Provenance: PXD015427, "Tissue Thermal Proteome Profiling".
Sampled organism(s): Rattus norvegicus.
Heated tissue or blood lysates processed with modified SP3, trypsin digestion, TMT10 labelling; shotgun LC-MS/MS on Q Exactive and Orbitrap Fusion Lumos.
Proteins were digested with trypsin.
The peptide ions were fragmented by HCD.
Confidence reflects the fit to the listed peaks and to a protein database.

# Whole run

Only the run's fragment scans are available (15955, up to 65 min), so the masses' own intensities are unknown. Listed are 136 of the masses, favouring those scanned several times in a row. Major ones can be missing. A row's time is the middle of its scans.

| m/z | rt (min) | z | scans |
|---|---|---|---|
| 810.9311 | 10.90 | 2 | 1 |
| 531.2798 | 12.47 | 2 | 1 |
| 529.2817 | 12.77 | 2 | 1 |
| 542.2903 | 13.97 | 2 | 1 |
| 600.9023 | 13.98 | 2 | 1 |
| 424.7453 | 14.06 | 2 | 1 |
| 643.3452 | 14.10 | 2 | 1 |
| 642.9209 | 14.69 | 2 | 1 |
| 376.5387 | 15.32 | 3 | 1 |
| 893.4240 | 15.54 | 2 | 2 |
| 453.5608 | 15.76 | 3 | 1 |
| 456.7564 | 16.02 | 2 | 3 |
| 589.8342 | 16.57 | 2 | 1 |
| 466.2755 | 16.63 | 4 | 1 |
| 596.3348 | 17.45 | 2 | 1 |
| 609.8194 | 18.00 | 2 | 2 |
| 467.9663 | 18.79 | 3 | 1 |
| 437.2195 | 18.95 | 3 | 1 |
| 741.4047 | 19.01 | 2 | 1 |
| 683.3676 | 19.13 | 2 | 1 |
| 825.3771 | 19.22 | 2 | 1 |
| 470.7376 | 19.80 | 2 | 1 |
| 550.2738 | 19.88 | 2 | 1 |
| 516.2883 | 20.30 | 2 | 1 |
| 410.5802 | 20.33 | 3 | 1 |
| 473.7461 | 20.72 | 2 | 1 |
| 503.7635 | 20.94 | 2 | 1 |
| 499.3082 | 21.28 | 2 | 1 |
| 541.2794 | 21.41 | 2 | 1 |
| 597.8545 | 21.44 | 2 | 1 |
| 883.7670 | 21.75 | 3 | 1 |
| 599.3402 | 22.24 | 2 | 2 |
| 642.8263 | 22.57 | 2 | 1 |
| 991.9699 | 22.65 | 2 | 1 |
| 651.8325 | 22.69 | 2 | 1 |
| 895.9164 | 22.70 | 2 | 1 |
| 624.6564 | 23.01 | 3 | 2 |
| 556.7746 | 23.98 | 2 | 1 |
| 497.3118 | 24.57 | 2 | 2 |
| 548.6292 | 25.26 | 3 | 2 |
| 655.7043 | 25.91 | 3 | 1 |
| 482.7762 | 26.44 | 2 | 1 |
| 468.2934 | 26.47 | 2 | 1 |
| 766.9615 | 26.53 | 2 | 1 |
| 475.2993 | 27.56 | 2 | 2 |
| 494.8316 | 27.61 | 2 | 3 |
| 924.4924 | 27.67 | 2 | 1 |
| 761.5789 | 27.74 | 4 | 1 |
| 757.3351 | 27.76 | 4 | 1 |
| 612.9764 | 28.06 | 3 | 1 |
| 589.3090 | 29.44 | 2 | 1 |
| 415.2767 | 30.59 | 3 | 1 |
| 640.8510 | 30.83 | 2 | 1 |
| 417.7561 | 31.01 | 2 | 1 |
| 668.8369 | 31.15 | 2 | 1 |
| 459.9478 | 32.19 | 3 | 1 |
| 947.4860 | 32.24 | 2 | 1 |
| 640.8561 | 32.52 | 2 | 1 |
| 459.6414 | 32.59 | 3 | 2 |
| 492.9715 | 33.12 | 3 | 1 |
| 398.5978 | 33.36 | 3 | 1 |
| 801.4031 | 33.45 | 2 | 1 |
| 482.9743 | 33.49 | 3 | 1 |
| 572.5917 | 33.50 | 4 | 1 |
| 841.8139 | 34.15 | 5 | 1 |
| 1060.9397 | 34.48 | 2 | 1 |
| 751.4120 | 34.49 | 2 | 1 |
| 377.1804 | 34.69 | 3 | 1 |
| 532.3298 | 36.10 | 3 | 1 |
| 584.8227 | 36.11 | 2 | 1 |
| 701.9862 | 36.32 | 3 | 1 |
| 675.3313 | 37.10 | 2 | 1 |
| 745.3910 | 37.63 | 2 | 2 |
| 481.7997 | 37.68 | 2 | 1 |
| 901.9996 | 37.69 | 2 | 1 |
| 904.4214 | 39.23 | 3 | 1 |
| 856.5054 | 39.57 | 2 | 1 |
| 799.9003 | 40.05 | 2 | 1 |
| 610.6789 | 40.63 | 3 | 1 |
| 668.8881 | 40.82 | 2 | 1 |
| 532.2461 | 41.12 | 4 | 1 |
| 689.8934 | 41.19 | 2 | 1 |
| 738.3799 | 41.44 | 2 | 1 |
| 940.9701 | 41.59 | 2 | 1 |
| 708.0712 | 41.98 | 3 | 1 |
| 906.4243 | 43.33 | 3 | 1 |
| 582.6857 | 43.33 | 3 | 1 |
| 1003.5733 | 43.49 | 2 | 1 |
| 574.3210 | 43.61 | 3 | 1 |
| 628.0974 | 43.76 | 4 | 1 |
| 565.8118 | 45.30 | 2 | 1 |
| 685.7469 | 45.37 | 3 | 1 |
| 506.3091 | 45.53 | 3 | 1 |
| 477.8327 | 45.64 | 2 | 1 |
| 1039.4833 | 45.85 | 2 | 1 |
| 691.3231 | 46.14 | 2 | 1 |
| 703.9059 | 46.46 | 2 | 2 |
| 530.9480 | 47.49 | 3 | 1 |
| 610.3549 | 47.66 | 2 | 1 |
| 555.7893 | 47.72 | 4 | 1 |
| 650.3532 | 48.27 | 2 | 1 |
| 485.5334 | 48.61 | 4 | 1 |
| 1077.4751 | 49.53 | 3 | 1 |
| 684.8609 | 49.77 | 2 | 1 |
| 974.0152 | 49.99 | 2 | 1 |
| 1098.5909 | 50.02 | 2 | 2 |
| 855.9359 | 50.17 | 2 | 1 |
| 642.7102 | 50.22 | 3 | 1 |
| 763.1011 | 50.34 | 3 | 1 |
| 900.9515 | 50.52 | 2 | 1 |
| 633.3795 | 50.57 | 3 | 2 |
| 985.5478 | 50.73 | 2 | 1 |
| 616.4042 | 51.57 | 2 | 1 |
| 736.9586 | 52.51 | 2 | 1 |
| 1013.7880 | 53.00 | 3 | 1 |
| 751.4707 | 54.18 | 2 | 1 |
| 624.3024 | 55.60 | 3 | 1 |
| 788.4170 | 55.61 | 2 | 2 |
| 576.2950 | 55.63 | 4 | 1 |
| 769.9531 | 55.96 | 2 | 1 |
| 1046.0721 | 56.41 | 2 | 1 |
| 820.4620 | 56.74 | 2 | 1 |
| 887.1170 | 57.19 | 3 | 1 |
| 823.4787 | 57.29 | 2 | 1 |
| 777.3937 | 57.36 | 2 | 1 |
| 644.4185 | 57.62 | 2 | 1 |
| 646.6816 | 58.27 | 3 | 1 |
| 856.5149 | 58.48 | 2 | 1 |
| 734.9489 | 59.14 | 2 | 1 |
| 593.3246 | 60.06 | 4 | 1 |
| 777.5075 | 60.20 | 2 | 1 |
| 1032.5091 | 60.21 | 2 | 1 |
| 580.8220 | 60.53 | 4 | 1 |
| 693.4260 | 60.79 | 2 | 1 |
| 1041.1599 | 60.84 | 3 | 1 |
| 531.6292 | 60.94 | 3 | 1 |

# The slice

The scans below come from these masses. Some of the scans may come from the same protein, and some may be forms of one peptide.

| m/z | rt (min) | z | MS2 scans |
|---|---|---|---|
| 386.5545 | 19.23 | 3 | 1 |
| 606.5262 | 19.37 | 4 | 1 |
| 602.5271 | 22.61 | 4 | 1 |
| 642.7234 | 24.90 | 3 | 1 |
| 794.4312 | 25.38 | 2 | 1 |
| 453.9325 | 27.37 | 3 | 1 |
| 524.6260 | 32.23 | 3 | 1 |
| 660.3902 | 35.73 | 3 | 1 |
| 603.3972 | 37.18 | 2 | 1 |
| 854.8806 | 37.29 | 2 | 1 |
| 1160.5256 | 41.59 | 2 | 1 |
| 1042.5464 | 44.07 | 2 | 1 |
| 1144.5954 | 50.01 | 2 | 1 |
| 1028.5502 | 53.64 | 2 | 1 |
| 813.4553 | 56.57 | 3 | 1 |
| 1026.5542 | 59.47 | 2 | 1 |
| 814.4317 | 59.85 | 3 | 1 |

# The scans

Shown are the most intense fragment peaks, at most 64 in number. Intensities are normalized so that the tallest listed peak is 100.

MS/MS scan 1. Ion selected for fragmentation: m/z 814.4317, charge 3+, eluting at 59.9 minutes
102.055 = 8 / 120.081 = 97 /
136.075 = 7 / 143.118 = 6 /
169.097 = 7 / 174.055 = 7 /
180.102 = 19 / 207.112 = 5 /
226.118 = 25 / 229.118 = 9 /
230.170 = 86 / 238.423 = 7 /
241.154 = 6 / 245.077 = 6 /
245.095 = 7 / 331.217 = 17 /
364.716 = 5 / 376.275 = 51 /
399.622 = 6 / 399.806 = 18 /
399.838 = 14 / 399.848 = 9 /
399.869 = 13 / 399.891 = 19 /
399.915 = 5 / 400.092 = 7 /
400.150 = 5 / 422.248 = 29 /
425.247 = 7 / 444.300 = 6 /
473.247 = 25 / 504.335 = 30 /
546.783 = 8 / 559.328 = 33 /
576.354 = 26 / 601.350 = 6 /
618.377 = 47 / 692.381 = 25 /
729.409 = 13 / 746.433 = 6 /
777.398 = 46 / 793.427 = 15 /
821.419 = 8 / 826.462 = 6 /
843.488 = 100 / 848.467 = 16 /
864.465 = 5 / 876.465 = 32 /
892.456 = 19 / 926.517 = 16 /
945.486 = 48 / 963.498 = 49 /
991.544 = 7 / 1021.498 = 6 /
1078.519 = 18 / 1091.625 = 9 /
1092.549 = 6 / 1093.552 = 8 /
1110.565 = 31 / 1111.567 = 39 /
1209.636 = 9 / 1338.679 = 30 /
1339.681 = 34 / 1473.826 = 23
First choice: [+229.1629]-TIDW[+31.9898]VSFVEIM[+15.9949]PQNQK[+229.1629]
Confidence: 90%
Runners-up: nothing close
Fragment annotation: 102.055 (imm E), 120.081 (imm F), 226.118 (int PQ), 229.118 (int ID), 230.170 (cleaved tag), 245.095 (int M[+15.9949]P), 331.217 (b1), 376.275 (y1), 422.248 (y5++), 444.300 (b2), 504.335 (y2), 559.328 (b3), 601.350 (y3-NH3), 618.377 (y3), 729.409 (y4-NH3), 746.433 (y4), 777.398 (b4), 826.462 (y5-NH3), 843.488 (y5), 848.467 (a5), 876.465 (b5), 945.486 (b6-H2O), 963.498 (b6), 1092.549 (b7-H2O), 1093.552 (b7-H2O 13C), 1110.565 (b7), 1111.567 (b7 13C), 1209.636 (b8), 1338.679 (b9), 1339.681 (b9 13C)

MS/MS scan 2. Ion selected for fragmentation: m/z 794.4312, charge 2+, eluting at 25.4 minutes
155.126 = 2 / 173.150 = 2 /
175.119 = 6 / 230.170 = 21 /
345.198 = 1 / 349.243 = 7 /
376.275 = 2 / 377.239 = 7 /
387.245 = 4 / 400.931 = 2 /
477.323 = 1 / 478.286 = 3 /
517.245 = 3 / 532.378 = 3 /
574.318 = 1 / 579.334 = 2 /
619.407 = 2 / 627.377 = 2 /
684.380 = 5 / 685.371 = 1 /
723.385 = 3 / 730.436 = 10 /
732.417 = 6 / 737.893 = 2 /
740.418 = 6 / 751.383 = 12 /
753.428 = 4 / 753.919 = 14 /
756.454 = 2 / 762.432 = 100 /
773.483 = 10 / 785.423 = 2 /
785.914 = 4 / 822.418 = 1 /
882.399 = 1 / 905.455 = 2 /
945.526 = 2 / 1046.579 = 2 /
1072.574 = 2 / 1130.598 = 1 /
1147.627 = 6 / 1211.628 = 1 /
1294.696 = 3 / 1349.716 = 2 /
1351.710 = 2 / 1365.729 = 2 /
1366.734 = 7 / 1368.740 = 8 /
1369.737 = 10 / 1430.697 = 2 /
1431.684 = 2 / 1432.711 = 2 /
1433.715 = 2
First choice: [+229.1629]-FTTGDAM[+15.9949]SK[+229.1629]R
Confidence: 99%
Runners-up: nothing close
Fragment annotation: 175.119 (y1), 230.170 (cleaved tag), 349.243 (a1), 377.239 (b1), 478.286 (b2), 532.378 (y2), 579.334 (b3), 619.407 (y3), 723.385 (a5), 751.383 (b5), 762.432 (precursor-CH4SO++), 773.483 (y5-CH4SO), 785.423 (precursor-H2O++), 785.914 (precursor-NH3++), 822.418 (b6), 905.455 (b7-CH4SO), 945.526 (y7-CH4SO), 1046.579 (y8-CH4SO), 1147.627 (y9-CH4SO), 1211.628 (y9)

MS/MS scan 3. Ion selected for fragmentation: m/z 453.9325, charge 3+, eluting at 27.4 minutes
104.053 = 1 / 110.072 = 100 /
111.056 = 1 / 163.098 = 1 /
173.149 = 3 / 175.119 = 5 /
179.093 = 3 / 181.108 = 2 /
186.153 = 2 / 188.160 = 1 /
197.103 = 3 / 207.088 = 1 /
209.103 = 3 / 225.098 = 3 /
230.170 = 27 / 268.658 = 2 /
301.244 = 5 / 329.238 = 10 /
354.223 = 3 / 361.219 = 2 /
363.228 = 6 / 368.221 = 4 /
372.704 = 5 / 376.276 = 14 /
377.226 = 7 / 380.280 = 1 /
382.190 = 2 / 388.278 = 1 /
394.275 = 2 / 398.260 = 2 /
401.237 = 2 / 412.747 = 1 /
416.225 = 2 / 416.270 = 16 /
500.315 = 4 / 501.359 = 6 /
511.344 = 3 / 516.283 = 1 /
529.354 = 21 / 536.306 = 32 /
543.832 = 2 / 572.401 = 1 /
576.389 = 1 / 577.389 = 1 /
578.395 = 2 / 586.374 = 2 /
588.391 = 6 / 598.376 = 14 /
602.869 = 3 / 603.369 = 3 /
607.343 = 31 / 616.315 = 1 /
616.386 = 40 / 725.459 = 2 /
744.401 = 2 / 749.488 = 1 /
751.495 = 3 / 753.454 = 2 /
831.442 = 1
First choice: [+229.1629]-VSLSHAC[+57.0215]K[+229.1629]
Confidence: 99%
Runners-up: nothing close
Fragment annotation: 110.072 (imm H), 181.108 (int HA-CO), 197.103 (int SH-CO), 207.088 (int SH-H2O), 209.103 (int HA), 225.098 (int SH), 230.170 (cleaved tag), 268.658 (y2++), 301.244 (a1), 329.238 (b1), 368.221 (b5-H2O++), 372.704 (y4++), 376.276 (y1), 377.226 (b5++), 388.278 (a2), 398.260 (b2-H2O), 412.747 (b6++), 416.225 (y5++), 416.270 (b2), 501.359 (a3), 511.344 (b3-H2O), 516.283 (y7++), 529.354 (b3), 536.306 (y2), 588.391 (a4), 598.376 (b4-H2O), 607.343 (y3), 616.386 (b4), 744.401 (y4), 831.442 (y5)

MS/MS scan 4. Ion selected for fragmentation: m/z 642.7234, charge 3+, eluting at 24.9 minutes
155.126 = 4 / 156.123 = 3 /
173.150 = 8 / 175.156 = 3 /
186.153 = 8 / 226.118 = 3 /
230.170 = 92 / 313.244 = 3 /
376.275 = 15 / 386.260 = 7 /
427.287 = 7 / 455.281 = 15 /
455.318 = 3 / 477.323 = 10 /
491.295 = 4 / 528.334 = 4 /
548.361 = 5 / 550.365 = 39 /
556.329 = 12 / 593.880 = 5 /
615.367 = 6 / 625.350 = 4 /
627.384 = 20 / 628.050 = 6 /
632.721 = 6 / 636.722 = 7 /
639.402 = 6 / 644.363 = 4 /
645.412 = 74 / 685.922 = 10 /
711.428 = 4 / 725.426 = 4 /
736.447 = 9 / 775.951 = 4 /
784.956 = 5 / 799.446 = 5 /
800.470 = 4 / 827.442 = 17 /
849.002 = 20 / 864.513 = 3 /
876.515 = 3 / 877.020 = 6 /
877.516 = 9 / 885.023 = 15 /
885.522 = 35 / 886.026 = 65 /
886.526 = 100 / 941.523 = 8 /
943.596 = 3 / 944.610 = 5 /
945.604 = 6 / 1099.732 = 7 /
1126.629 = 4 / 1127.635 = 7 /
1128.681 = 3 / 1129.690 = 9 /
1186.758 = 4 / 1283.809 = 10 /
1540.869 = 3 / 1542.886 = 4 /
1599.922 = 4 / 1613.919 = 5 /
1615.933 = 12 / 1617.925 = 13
First choice: [+229.1629]-PQTSPSPK[+229.1629]PATK[+229.1629]
Confidence: 99%
Runners-up: nothing close
Fragment annotation: 230.170 (cleaved tag), 376.275 (y1), 427.287 (a2), 455.281 (b2), 477.323 (y2), 528.334 (a3), 548.361 (y3), 550.365 (y6++), 556.329 (b3), 593.880 (y7++), 625.350 (b4-H2O), 636.722 (precursor-H2O+++), 639.402 (int PSPK[+229.1629]), 645.412 (y4), 685.922 (y9++), 725.426 (b10++), 736.447 (y10++), 775.951 (b11++), 799.446 (a6), 800.470 (y11++), 827.442 (b6), 1099.732 (y6), 1186.758 (y7), 1283.809 (y8)

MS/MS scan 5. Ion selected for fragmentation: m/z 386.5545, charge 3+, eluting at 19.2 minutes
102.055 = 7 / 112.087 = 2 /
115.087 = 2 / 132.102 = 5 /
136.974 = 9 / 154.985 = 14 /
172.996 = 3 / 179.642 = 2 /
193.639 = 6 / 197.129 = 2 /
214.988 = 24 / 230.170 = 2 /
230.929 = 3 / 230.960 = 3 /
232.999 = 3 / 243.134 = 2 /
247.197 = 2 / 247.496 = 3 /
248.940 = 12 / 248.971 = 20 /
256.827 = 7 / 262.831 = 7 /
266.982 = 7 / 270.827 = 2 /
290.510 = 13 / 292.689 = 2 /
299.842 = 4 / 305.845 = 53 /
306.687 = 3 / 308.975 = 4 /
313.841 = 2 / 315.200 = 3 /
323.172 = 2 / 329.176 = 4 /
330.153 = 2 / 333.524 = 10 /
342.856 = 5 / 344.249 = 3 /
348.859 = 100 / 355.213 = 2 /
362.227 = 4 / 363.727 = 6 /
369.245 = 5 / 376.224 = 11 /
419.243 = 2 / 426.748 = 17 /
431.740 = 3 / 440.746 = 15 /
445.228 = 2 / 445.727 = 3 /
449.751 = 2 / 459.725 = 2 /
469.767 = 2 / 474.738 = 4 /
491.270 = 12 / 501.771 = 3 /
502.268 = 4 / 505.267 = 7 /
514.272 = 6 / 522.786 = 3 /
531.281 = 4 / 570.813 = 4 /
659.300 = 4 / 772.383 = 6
First choice: unassigned

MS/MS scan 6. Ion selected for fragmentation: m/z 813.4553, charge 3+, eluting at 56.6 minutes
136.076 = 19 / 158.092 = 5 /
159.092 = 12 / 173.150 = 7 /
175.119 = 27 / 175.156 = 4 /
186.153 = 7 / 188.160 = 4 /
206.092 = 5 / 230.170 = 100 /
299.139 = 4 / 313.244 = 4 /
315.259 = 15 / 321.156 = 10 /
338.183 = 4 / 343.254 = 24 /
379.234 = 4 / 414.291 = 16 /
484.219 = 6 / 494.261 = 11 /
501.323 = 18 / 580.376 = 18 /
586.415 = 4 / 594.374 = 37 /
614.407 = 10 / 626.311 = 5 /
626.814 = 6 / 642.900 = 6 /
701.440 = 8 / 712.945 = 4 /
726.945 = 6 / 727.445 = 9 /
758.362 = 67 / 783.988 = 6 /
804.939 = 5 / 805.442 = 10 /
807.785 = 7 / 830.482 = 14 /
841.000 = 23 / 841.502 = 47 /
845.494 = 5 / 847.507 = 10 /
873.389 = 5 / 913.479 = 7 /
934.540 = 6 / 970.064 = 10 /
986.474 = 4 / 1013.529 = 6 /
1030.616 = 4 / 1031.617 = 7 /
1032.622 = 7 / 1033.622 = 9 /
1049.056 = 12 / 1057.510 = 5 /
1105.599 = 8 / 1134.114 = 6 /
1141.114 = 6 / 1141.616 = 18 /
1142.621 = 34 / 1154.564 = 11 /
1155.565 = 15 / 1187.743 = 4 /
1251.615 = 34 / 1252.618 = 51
First choice: [+229.1629]-LASLSEK[+229.1629]PPAIDWAYYR
Confidence: 99%
Runners-up: nothing close
Fragment annotation: 136.076 (imm Y), 158.092 (y1-NH3), 159.092 (imm W), 175.119 (y1), 230.170 (cleaved tag), 315.259 (a1), 321.156 (y2-NH3), 338.183 (y2), 343.254 (b1), 379.234 (int PPAI), 414.291 (b2), 484.219 (y3-NH3), 494.261 (int PPAID), 501.323 (b3), 586.415 (a4), 594.374 (b7++), 614.407 (b4), 626.311 (y10++), 626.814 (y10++ 13C), 642.900 (b8++), 701.440 (b5), 726.945 (b10++), 727.445 (b10++ 13C), 758.362 (y5), 804.939 (y11++), 807.785 (precursor-NH3+++), 830.482 (b6), 841.000 (b12++), 873.389 (y6), 986.474 (y7), 1057.510 (y8), 1154.564 (y9), 1155.565 (y9 13C), 1187.743 (b7), 1251.615 (y10), 1252.618 (y10 13C)

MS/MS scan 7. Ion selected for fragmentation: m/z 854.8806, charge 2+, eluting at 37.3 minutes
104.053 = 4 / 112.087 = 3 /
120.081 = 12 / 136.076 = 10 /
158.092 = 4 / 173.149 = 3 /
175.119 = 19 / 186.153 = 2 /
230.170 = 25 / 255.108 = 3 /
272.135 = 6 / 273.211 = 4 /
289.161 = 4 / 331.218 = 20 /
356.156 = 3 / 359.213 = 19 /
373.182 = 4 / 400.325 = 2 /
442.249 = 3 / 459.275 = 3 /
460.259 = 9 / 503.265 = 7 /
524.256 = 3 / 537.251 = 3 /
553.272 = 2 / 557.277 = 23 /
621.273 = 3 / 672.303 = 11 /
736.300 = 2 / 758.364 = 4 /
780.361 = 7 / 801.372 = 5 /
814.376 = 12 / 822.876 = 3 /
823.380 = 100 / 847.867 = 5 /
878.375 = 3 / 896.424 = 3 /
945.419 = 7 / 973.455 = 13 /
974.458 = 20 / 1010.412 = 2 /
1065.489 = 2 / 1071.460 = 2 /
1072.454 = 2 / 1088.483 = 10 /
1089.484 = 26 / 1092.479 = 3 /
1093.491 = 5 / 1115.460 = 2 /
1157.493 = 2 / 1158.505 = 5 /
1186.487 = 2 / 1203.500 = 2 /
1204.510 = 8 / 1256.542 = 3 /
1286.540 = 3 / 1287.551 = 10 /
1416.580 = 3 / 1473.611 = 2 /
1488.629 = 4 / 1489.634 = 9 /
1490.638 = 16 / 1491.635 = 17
First choice: [+229.1629]-EM[+15.9949]N[+0.9840]DAAMFYTNR
Confidence: 99%
Runners-up: nothing close
Fragment annotation: 104.053 (imm M), 112.087 (imm R-NH3), 120.081 (imm F), 136.076 (imm Y), 158.092 (y1-NH3), 175.119 (y1), 230.170 (cleaved tag), 272.135 (y2-NH3), 289.161 (y2), 331.218 (a1), 359.213 (b1), 373.182 (y3-NH3), 442.249 (b2-CH4SO), 553.272 (y4), 557.277 (b3-CH4SO), 621.273 (b3), 672.303 (b4-CH4SO), 736.300 (b4), 814.376 (b6-CH4SO), 822.876 (precursor-CH4SO++), 878.375 (b6), 945.419 (b7-CH4SO), 973.455 (y8), 1071.460 (y9-NH3), 1072.454 (y9-NH3 13C), 1088.483 (y9), 1092.479 (b8-CH4SO), 1186.487 (y10-NH3), 1203.500 (y10), 1286.540 (y11-CH4SO)

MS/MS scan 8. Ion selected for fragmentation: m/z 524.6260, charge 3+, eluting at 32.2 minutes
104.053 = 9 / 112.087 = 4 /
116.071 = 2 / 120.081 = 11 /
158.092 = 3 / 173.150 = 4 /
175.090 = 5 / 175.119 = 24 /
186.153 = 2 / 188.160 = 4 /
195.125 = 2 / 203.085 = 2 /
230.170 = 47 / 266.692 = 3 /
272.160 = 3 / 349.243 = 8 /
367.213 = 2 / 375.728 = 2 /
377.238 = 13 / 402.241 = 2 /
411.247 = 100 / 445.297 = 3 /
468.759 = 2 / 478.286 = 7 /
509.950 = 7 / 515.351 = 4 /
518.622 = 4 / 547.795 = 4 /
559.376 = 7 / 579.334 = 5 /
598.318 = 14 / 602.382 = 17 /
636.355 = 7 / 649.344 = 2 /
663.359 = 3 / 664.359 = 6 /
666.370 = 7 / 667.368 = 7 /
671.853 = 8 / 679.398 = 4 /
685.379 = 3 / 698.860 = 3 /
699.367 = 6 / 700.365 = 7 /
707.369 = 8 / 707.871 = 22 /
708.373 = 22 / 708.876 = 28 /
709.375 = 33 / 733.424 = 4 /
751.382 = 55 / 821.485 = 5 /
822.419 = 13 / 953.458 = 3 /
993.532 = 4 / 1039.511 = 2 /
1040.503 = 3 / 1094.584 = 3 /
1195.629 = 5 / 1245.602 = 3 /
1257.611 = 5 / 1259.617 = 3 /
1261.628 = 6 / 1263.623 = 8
Against scan 2, the neutral mass is about 15.99 Da lighter. The peaks in common include that scan's b1, b2, b3, b5, b6 and y1. Moved by the same mass: scan 2's y9 to 1195.629.
First choice: [+229.1629]-FTTGDAMSK[+229.1629]R
Confidence: 99%
Runners-up: nothing close
Fragment annotation: 104.053 (imm M), 112.087 (imm R-NH3), 120.081 (imm F), 158.092 (y1-NH3), 175.090 (int AM-CO), 175.119 (y1), 203.085 (int AM), 230.170 (cleaved tag), 266.692 (y2++), 349.243 (a1), 367.213 (y4-NH3++), 375.728 (y4++), 377.238 (b1), 402.241 (y5-H2O++), 411.247 (y5++), 445.297 (int SK[+229.1629]), 468.759 (y6++), 478.286 (b2), 515.351 (y2-NH3), 518.622 (precursor-H2O+++), 547.795 (y8++), 579.334 (b3), 598.318 (y9++), 602.382 (y3-NH3), 636.355 (b4), 733.424 (y4-NH3), 751.382 (b5), 821.485 (y5), 822.419 (b6), 953.458 (b7), 993.532 (y7), 1094.584 (y8), 1195.629 (y9)

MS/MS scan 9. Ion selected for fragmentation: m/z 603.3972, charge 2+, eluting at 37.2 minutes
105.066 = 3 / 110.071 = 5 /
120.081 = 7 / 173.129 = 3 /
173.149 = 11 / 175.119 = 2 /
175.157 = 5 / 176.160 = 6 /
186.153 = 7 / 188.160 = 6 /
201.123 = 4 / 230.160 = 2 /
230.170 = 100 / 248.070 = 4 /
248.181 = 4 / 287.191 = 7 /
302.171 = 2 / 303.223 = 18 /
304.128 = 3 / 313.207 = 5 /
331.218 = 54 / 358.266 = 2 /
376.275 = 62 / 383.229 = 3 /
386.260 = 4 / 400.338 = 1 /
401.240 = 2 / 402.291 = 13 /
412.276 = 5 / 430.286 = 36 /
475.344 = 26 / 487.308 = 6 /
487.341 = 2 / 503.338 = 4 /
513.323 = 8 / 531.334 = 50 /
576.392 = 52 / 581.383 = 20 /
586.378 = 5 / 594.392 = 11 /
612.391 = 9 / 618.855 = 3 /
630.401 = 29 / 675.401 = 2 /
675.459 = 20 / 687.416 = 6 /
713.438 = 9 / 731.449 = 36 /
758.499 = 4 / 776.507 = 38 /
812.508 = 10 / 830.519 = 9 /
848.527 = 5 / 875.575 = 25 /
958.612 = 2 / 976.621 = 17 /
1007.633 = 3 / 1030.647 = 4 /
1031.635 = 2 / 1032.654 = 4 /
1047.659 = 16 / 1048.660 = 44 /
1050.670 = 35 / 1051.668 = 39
First choice: [+229.1629]-TVTVTVK[+229.1629]
Confidence: 99%
Runners-up: nothing close
Fragment annotation: 173.129 (int VT-CO), 201.123 (int VT), 230.170 (cleaved tag), 302.171 (int TVT), 303.223 (a1), 331.218 (b1), 358.266 (y1-H2O), 376.275 (y1), 401.240 (int VTVT), 402.291 (a2), 412.276 (b2-H2O), 430.286 (b2), 475.344 (y2), 503.338 (a3), 513.323 (b3-H2O), 531.334 (b3), 576.392 (y3), 594.392 (precursor-H2O++), 612.391 (b4-H2O), 630.401 (b4), 675.459 (y4), 713.438 (b5-H2O), 731.449 (b5), 758.499 (y5-H2O), 776.507 (y5), 812.508 (b6-H2O), 830.519 (b6), 875.575 (y6)

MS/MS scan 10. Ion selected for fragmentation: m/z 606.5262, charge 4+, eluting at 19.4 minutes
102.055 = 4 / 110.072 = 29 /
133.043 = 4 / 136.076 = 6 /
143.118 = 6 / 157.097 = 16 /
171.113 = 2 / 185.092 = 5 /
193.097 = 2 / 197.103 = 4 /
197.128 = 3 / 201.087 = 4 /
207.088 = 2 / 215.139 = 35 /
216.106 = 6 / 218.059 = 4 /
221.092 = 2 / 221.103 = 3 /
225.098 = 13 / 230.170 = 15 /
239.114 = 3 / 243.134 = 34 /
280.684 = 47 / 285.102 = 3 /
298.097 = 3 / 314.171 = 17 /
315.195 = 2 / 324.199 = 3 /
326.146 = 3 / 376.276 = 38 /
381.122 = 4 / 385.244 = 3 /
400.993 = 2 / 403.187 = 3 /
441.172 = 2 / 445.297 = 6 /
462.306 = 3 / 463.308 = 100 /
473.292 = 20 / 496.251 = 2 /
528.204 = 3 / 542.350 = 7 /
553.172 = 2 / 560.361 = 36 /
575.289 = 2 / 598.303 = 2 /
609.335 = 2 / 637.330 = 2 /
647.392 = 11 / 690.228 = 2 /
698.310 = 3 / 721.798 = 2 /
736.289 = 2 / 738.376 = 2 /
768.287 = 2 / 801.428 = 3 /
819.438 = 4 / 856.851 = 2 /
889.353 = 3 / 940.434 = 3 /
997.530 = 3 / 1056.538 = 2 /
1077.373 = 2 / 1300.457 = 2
First choice: LEAVSHTSDM[+15.9949]HC[+57.0215]GYGDSPSK[+229.1629]
Confidence: 90%
Runners-up: LEAVSHTSDMH[+15.9949]C[+57.0215]GYGDSPSK[+229.1629] (10%)
These differ only in where the modification sits.
Fragment annotation under the best match: 102.055 (imm E), 110.072 (imm H), 133.043 (imm C(cam)), 136.076 (imm Y), 143.118 (int AV-CO), 157.097 (int SP-CO), 171.113 (int AV), 185.092 (int SP), 193.097 (int GY-CO), 197.103 (int SH-CO), 201.087 (int EA), 207.088 (int SH-H2O), 215.139 (a2), 218.059 (int C[+57.0215]G), 221.092 (int GY), 221.103 (int HT-H2O), 225.098 (int SH), 230.170 (cleaved tag), 239.114 (int HT), 243.134 (b2), 280.684 (y3++), 285.102 (int M[+15.9949]H), 298.097 (int HC[+57.0215]), 314.171 (b3), 315.195 (y4-H2O++), 324.199 (y4++), 326.146 (int SHT), 376.276 (y1), 381.122 (int C[+57.0215]GY), 441.172 (int HTSD), 445.297 (y2-H2O), 463.308 (y2), 542.350 (y3-H2O), 560.361 (y3), 609.335 (a6), 637.330 (b6), 647.392 (y4), 738.376 (b7), 801.428 (y6-H2O), 819.438 (y6), 940.434 (b9)

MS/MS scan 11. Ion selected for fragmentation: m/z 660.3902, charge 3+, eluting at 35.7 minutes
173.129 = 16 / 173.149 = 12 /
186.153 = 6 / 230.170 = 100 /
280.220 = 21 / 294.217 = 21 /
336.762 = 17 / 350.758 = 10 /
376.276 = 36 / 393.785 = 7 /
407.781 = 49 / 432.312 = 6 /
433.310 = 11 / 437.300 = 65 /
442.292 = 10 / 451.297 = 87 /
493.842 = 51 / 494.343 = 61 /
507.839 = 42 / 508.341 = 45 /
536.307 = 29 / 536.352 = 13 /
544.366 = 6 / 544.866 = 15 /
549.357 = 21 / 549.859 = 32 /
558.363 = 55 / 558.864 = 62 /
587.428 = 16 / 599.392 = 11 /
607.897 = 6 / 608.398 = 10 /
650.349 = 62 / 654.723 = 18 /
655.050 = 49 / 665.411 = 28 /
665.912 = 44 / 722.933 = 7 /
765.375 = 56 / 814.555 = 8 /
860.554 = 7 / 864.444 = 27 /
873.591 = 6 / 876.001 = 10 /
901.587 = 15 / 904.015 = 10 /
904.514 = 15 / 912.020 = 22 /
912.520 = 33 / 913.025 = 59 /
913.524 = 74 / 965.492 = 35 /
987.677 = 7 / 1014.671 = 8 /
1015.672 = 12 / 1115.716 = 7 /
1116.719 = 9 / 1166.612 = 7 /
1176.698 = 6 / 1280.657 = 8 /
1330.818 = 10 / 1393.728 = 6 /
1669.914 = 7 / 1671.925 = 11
First choice: [+229.1629]-K[+229.1629]INSITVDNC[+57.0215]K[+229.1629]
Confidence: 99%
Runners-up: nothing close
Fragment annotation: 230.170 (cleaved tag), 294.217 (b1++), 350.758 (b2++), 376.276 (y1), 407.781 (b3++), 442.292 (b4-H2O++), 451.297 (b4++), 507.839 (b5++), 508.341 (b5++ 13C), 536.307 (y2), 549.357 (b6-H2O++), 558.363 (b6++), 558.864 (b6++ 13C), 587.428 (b1), 607.897 (b7++), 650.349 (y3), 665.411 (b8++), 665.912 (b8++ 13C), 765.375 (y4), 814.555 (b3), 864.444 (y5), 873.591 (a4), 901.587 (b4), 965.492 (y6), 1014.671 (b5), 1115.716 (b6), 1116.719 (b6 13C)

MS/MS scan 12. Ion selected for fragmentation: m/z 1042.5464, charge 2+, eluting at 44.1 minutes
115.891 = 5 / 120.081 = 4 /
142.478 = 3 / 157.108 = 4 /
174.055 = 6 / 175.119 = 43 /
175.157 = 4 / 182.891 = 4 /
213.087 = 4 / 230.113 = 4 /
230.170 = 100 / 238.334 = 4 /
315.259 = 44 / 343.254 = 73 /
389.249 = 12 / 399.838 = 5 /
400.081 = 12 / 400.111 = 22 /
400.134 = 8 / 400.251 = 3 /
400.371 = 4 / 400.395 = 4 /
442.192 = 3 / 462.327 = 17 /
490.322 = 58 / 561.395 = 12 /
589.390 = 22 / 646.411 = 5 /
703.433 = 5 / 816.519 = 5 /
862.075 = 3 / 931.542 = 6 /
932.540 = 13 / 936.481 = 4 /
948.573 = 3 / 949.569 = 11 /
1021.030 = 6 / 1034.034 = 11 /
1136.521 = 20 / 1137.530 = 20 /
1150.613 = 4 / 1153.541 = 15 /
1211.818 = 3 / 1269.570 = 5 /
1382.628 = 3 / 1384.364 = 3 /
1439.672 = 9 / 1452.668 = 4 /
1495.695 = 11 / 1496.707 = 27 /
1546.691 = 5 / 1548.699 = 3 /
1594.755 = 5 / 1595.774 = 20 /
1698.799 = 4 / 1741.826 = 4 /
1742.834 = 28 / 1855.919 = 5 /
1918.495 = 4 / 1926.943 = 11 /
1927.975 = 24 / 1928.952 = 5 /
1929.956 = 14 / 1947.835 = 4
First choice: [+229.1629]-LFVGGLDW[+31.9898]STTQETLR
Confidence: 80%
Runners-up: nothing close
Fragment annotation: 120.081 (imm F), 157.108 (y1-H2O), 175.119 (y1), 230.113 (int TQ), 230.170 (cleaved tag), 315.259 (a1), 343.254 (b1), 389.249 (y3), 462.327 (a2), 490.322 (b2), 561.395 (a3), 589.390 (b3), 646.411 (b4), 703.433 (b5), 816.519 (b6), 931.542 (b7), 1034.034 (precursor-NH3++), 1136.521 (y9-NH3), 1137.530 (y9-NH3 13C), 1153.541 (y9), 1495.695 (y13), 1594.755 (y14), 1741.826 (y15)

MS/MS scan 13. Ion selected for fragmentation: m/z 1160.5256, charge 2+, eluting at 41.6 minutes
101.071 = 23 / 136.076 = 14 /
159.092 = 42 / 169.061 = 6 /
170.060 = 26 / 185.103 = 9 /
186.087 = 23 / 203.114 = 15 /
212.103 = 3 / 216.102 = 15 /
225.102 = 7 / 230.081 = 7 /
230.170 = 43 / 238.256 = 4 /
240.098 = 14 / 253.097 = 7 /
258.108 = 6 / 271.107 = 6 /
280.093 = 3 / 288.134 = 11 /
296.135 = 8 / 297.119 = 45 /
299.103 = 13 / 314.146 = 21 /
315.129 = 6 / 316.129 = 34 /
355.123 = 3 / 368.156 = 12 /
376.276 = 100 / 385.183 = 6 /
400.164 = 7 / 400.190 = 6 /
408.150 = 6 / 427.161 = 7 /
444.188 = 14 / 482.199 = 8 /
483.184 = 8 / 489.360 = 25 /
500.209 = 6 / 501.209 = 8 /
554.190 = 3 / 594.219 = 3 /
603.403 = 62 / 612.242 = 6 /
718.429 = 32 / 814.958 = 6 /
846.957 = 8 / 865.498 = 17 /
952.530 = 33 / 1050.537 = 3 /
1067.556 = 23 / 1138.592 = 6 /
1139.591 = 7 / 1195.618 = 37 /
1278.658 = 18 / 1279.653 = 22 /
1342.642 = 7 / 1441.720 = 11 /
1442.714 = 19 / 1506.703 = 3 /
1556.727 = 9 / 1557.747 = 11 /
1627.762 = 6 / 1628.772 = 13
First choice: WEQGQADYM[+15.9949]GADSFDNIK[+229.1629]
Confidence: 99%
Runners-up: nothing close
Fragment annotation: 101.071 (imm Q), 136.076 (imm Y), 159.092 (imm W), 186.087 (int QG), 230.170 (cleaved tag), 240.098 (int EQ-H2O), 258.108 (int EQ), 288.134 (a2), 297.119 (int EQG-H2O), 314.146 (int QGQ), 315.129 (int EQG), 316.129 (b2), 376.276 (y1), 385.183 (int QGQA), 427.161 (b3-NH3), 444.188 (b3), 489.360 (y2), 501.209 (b4), 603.403 (y3), 612.242 (b5-NH3), 718.429 (y4), 865.498 (y5), 952.530 (y6), 1050.537 (y7-NH3), 1067.556 (y7), 1138.592 (y8), 1139.591 (y8 13C), 1195.618 (y9), 1278.658 (y10-CH4SO), 1279.653 (y10-CH4SO 13C), 1342.642 (y10), 1441.720 (y11-CH4SO), 1442.714 (y11-CH4SO 13C)

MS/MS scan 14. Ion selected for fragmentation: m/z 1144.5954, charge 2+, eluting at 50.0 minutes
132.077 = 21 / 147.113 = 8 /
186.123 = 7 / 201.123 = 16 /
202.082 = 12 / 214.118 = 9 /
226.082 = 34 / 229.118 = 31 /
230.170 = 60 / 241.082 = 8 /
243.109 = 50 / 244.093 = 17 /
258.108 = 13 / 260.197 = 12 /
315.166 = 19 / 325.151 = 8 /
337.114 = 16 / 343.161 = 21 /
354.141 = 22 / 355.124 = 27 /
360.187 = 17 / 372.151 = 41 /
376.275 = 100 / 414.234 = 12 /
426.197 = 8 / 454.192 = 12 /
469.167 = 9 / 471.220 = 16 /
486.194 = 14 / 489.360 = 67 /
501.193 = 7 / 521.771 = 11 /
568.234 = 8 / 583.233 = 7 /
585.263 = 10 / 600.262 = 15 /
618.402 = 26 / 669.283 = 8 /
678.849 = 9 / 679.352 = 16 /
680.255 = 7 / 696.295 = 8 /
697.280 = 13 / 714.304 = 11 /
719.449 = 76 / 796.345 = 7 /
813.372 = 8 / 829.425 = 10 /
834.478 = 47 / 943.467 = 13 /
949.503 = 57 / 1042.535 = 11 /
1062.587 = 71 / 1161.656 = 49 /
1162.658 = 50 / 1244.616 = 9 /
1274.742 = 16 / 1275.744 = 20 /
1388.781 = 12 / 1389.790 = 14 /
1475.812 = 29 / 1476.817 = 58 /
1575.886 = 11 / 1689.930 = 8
First choice: VENQENVSNLVIDDTELK[+229.1629]
Confidence: 99%
Runners-up: nothing close
Fragment annotation: 186.123 (int NV-CO), 201.123 (a2), 202.082 (int SN), 214.118 (int NV), 226.082 (int EN-H2O), 229.118 (b2), 230.170 (cleaved tag), 243.109 (int NQ), 244.093 (int EN), 258.108 (int QE), 315.166 (a3), 325.151 (b3-H2O), 343.161 (b3), 354.141 (int ENQ-H2O), 372.151 (int ENQ), 376.275 (y1), 414.234 (int VSNL), 454.192 (b4-NH3), 471.220 (b4), 486.194 (int NQEN), 489.360 (y2), 501.193 (int ENQE), 583.233 (b5-NH3), 600.262 (b5), 618.402 (y3), 696.295 (b6-H2O), 697.280 (b6-NH3), 714.304 (b6), 719.449 (y4), 796.345 (b7-NH3), 813.372 (b7), 834.478 (y5), 949.503 (y6), 1062.587 (y7), 1161.656 (y8), 1162.658 (y8 13C), 1274.742 (y9), 1275.744 (y9 13C), 1388.781 (y10), 1389.790 (y10 13C), 1475.812 (y11)

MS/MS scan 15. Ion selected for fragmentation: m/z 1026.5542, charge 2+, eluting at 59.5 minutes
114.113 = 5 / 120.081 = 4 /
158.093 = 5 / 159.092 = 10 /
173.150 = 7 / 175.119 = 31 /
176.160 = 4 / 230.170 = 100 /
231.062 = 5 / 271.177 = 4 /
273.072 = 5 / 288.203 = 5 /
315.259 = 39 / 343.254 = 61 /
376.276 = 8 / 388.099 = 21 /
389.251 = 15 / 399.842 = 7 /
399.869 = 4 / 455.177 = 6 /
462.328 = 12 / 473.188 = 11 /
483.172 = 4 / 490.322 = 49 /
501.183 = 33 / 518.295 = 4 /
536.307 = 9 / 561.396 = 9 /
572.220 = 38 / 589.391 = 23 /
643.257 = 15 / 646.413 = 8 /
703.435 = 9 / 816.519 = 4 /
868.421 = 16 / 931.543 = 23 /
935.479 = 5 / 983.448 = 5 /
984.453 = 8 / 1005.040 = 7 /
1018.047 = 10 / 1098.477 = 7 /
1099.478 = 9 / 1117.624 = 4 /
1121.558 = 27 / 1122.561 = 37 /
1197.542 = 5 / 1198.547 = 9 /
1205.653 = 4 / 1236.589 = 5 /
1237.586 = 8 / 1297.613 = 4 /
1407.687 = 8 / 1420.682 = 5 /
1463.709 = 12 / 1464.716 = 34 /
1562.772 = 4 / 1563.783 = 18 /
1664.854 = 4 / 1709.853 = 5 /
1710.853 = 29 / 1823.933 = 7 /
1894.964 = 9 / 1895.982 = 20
First choice: [+229.1629]-LFVGGLDWSTTQETLR
Confidence: 99%
Runners-up: nothing close
Fragment annotation: 120.081 (imm F), 158.093 (y1-NH3), 159.092 (imm W), 175.119 (y1), 230.170 (cleaved tag), 271.177 (y2-NH3), 288.203 (y2), 315.259 (a1), 343.254 (b1), 389.251 (y3), 462.328 (a2), 490.322 (b2), 518.295 (y4), 561.396 (a3), 589.391 (b3), 646.413 (b4), 703.435 (b5), 816.519 (b6), 931.543 (b7), 935.479 (y8), 1018.047 (precursor-NH3++), 1117.624 (b8), 1121.558 (y9), 1122.561 (y9 13C), 1236.589 (y10), 1463.709 (y13), 1562.772 (y14), 1709.853 (y15)

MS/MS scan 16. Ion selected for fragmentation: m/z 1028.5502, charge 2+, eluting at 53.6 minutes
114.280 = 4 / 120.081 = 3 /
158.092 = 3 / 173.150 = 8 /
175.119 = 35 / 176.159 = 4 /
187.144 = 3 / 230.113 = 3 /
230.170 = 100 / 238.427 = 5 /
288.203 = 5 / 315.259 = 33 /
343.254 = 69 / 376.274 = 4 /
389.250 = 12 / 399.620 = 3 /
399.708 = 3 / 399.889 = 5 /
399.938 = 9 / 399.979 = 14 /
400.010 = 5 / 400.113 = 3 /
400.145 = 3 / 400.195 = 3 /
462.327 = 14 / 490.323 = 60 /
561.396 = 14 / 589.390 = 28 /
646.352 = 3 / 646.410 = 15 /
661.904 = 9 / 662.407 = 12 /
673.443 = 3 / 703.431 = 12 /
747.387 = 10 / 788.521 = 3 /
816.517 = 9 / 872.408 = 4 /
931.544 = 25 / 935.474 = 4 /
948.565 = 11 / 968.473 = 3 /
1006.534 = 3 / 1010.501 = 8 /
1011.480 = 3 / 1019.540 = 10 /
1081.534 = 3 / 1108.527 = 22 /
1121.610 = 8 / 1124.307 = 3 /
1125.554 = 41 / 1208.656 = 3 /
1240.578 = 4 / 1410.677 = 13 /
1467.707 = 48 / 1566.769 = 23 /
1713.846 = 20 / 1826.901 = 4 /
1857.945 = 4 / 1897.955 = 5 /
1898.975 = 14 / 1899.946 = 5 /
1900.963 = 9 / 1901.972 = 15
Compared with scan 15, the neutral mass is about 3.99 Da heavier. Recurring here: that scan's b4, b5, b6, b7, y1, y2, y3 and y8. Shifted by that mass: that scan's b8 to 1121.610, y9 to 1125.554, y10 to 1240.578, y13 to 1467.707, y14 to 1566.769.
First choice: [+229.1629]-LFVGGLDW[+3.9949]STTQETLR
Confidence: 90%
Runners-up: nothing close
Fragment annotation: 120.081 (imm F), 158.092 (y1-NH3), 175.119 (y1), 230.113 (int TQ), 230.170 (cleaved tag), 288.203 (y2), 315.259 (a1), 343.254 (b1), 389.250 (y3), 462.327 (a2), 490.323 (b2), 561.396 (a3), 589.390 (b3), 646.352 (y5), 646.410 (b4), 703.431 (b5), 788.521 (a6), 816.517 (b6), 931.544 (b7), 935.474 (y8), 1019.540 (precursor-H2O++), 1108.527 (y9-NH3), 1121.610 (b8), 1125.554 (y9), 1208.656 (b9), 1240.578 (y10), 1410.677 (y12), 1467.707 (y13), 1566.769 (y14), 1713.846 (y15)

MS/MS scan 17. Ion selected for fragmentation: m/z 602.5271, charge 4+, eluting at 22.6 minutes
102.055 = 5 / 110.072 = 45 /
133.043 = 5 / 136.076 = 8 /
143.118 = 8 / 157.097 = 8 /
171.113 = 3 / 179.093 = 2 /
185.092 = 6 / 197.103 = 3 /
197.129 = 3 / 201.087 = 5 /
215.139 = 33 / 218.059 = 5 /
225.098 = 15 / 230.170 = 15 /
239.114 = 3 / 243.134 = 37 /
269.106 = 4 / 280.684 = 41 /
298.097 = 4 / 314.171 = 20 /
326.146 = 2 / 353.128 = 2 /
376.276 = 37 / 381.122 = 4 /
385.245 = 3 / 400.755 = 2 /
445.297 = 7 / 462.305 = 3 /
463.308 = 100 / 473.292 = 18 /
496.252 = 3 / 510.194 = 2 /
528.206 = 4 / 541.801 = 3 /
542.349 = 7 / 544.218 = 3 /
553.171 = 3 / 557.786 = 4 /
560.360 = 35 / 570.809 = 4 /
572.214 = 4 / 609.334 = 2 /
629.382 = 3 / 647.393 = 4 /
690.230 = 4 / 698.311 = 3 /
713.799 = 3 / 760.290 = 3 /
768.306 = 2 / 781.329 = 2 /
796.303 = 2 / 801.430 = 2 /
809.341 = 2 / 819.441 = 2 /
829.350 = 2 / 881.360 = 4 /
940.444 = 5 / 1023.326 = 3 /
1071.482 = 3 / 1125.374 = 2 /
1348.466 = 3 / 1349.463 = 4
Compared with scan 10, the neutral mass is about 16.00 Da lighter. The peaks in common include scan 10's b3, b9, y1, y2, y3, y3++, y4 and y6.
First choice: LEAVSHTSDMHC[+57.0215]GYGDSPSK[+229.1629]
Confidence: 90%
Runners-up: nothing close
Fragment annotation: 102.055 (imm E), 110.072 (imm H), 133.043 (imm C(cam)), 136.076 (imm Y), 143.118 (int AV-CO), 157.097 (int SP-CO), 171.113 (int AV), 185.092 (int SP), 197.103 (int SH-CO), 201.087 (int EA), 215.139 (a2), 218.059 (int C[+57.0215]G), 225.098 (int SH), 230.170 (cleaved tag), 239.114 (int HT), 243.134 (b2), 269.106 (int MH), 280.684 (y3++), 298.097 (int HC[+57.0215]), 314.171 (b3), 326.146 (int SHT), 376.276 (y1), 381.122 (int C[+57.0215]GY), 445.297 (y2-H2O), 463.308 (y2), 542.349 (y3-H2O), 560.360 (y3), 629.382 (y4-H2O), 647.393 (y4), 801.430 (y6-H2O), 819.441 (y6), 940.444 (b9), 1071.482 (b10)

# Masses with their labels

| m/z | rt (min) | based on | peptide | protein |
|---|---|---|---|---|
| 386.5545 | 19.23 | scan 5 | unknown | - |
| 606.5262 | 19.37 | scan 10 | LEAVSHTSDM[+15.9949]HC[+57.0215]GYGDSPSK[+229.1629] (site uncertain) | Cap1 |
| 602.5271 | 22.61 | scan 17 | LEAVSHTSDMHC[+57.0215]GYGDSPSK[+229.1629] | Cap1 |
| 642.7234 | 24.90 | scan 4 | [+229.1629]-PQTSPSPK[+229.1629]PATK[+229.1629] | Cap1 |
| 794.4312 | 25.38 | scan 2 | [+229.1629]-FTTGDAM[+15.9949]SK[+229.1629]R | Cotl1 |
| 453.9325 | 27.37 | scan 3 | [+229.1629]-VSLSHAC[+57.0215]K[+229.1629] | Trmt1 |
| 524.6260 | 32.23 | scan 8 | [+229.1629]-FTTGDAMSK[+229.1629]R | Cotl1 |
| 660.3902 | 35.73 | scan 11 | [+229.1629]-K[+229.1629]INSITVDNC[+57.0215]K[+229.1629] | Cap1 |
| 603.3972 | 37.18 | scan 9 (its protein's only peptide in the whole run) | [+229.1629]-TVTVTVK[+229.1629] | Eng (rests on one peptide) |
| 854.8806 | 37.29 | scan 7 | [+229.1629]-EM[+15.9949]N[+0.9840]DAAMFYTNR | Cap1 |
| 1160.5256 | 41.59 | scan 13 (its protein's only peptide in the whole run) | WEQGQADYM[+15.9949]GADSFDNIK[+229.1629] | Gyg1 (rests on one peptide) |
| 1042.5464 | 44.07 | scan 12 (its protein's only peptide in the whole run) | [+229.1629]-LFVGGLDW[+31.9898]STTQETLR (uncertain) | Dazap1, if the peptide is right (rests on one peptide) |
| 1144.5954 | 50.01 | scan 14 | VENQENVSNLVIDDTELK[+229.1629] | Cap1 |
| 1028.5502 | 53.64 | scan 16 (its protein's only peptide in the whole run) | [+229.1629]-LFVGGLDW[+3.9949]STTQETLR | Dazap1 (rests on one peptide) |
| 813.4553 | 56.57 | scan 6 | [+229.1629]-LASLSEK[+229.1629]PPAIDWAYYR | Atp5pd |
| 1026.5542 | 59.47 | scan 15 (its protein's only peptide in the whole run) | [+229.1629]-LFVGGLDWSTTQETLR | Dazap1 (rests on one peptide) |
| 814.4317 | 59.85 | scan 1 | [+229.1629]-TIDW[+31.9898]VSFVEIM[+15.9949]PQNQK[+229.1629] | Atp5pd |

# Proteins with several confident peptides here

- Scans 1 and 6: 2 peptides of ATP synthase peripheral stalk subunit d, mitochondrial (Atp5pd, P31399). These scans cover residues 10-25 and 42-58 of its 161 residues.
- Scans 4, 7, 10, 11, 14 and 17: 5 peptides of Adenylyl cyclase-associated protein 1 (Cap1, Q08163). These scans cover residues 18-37, 155-166, 304-315, 330-347 and 365-375 of its 474 residues.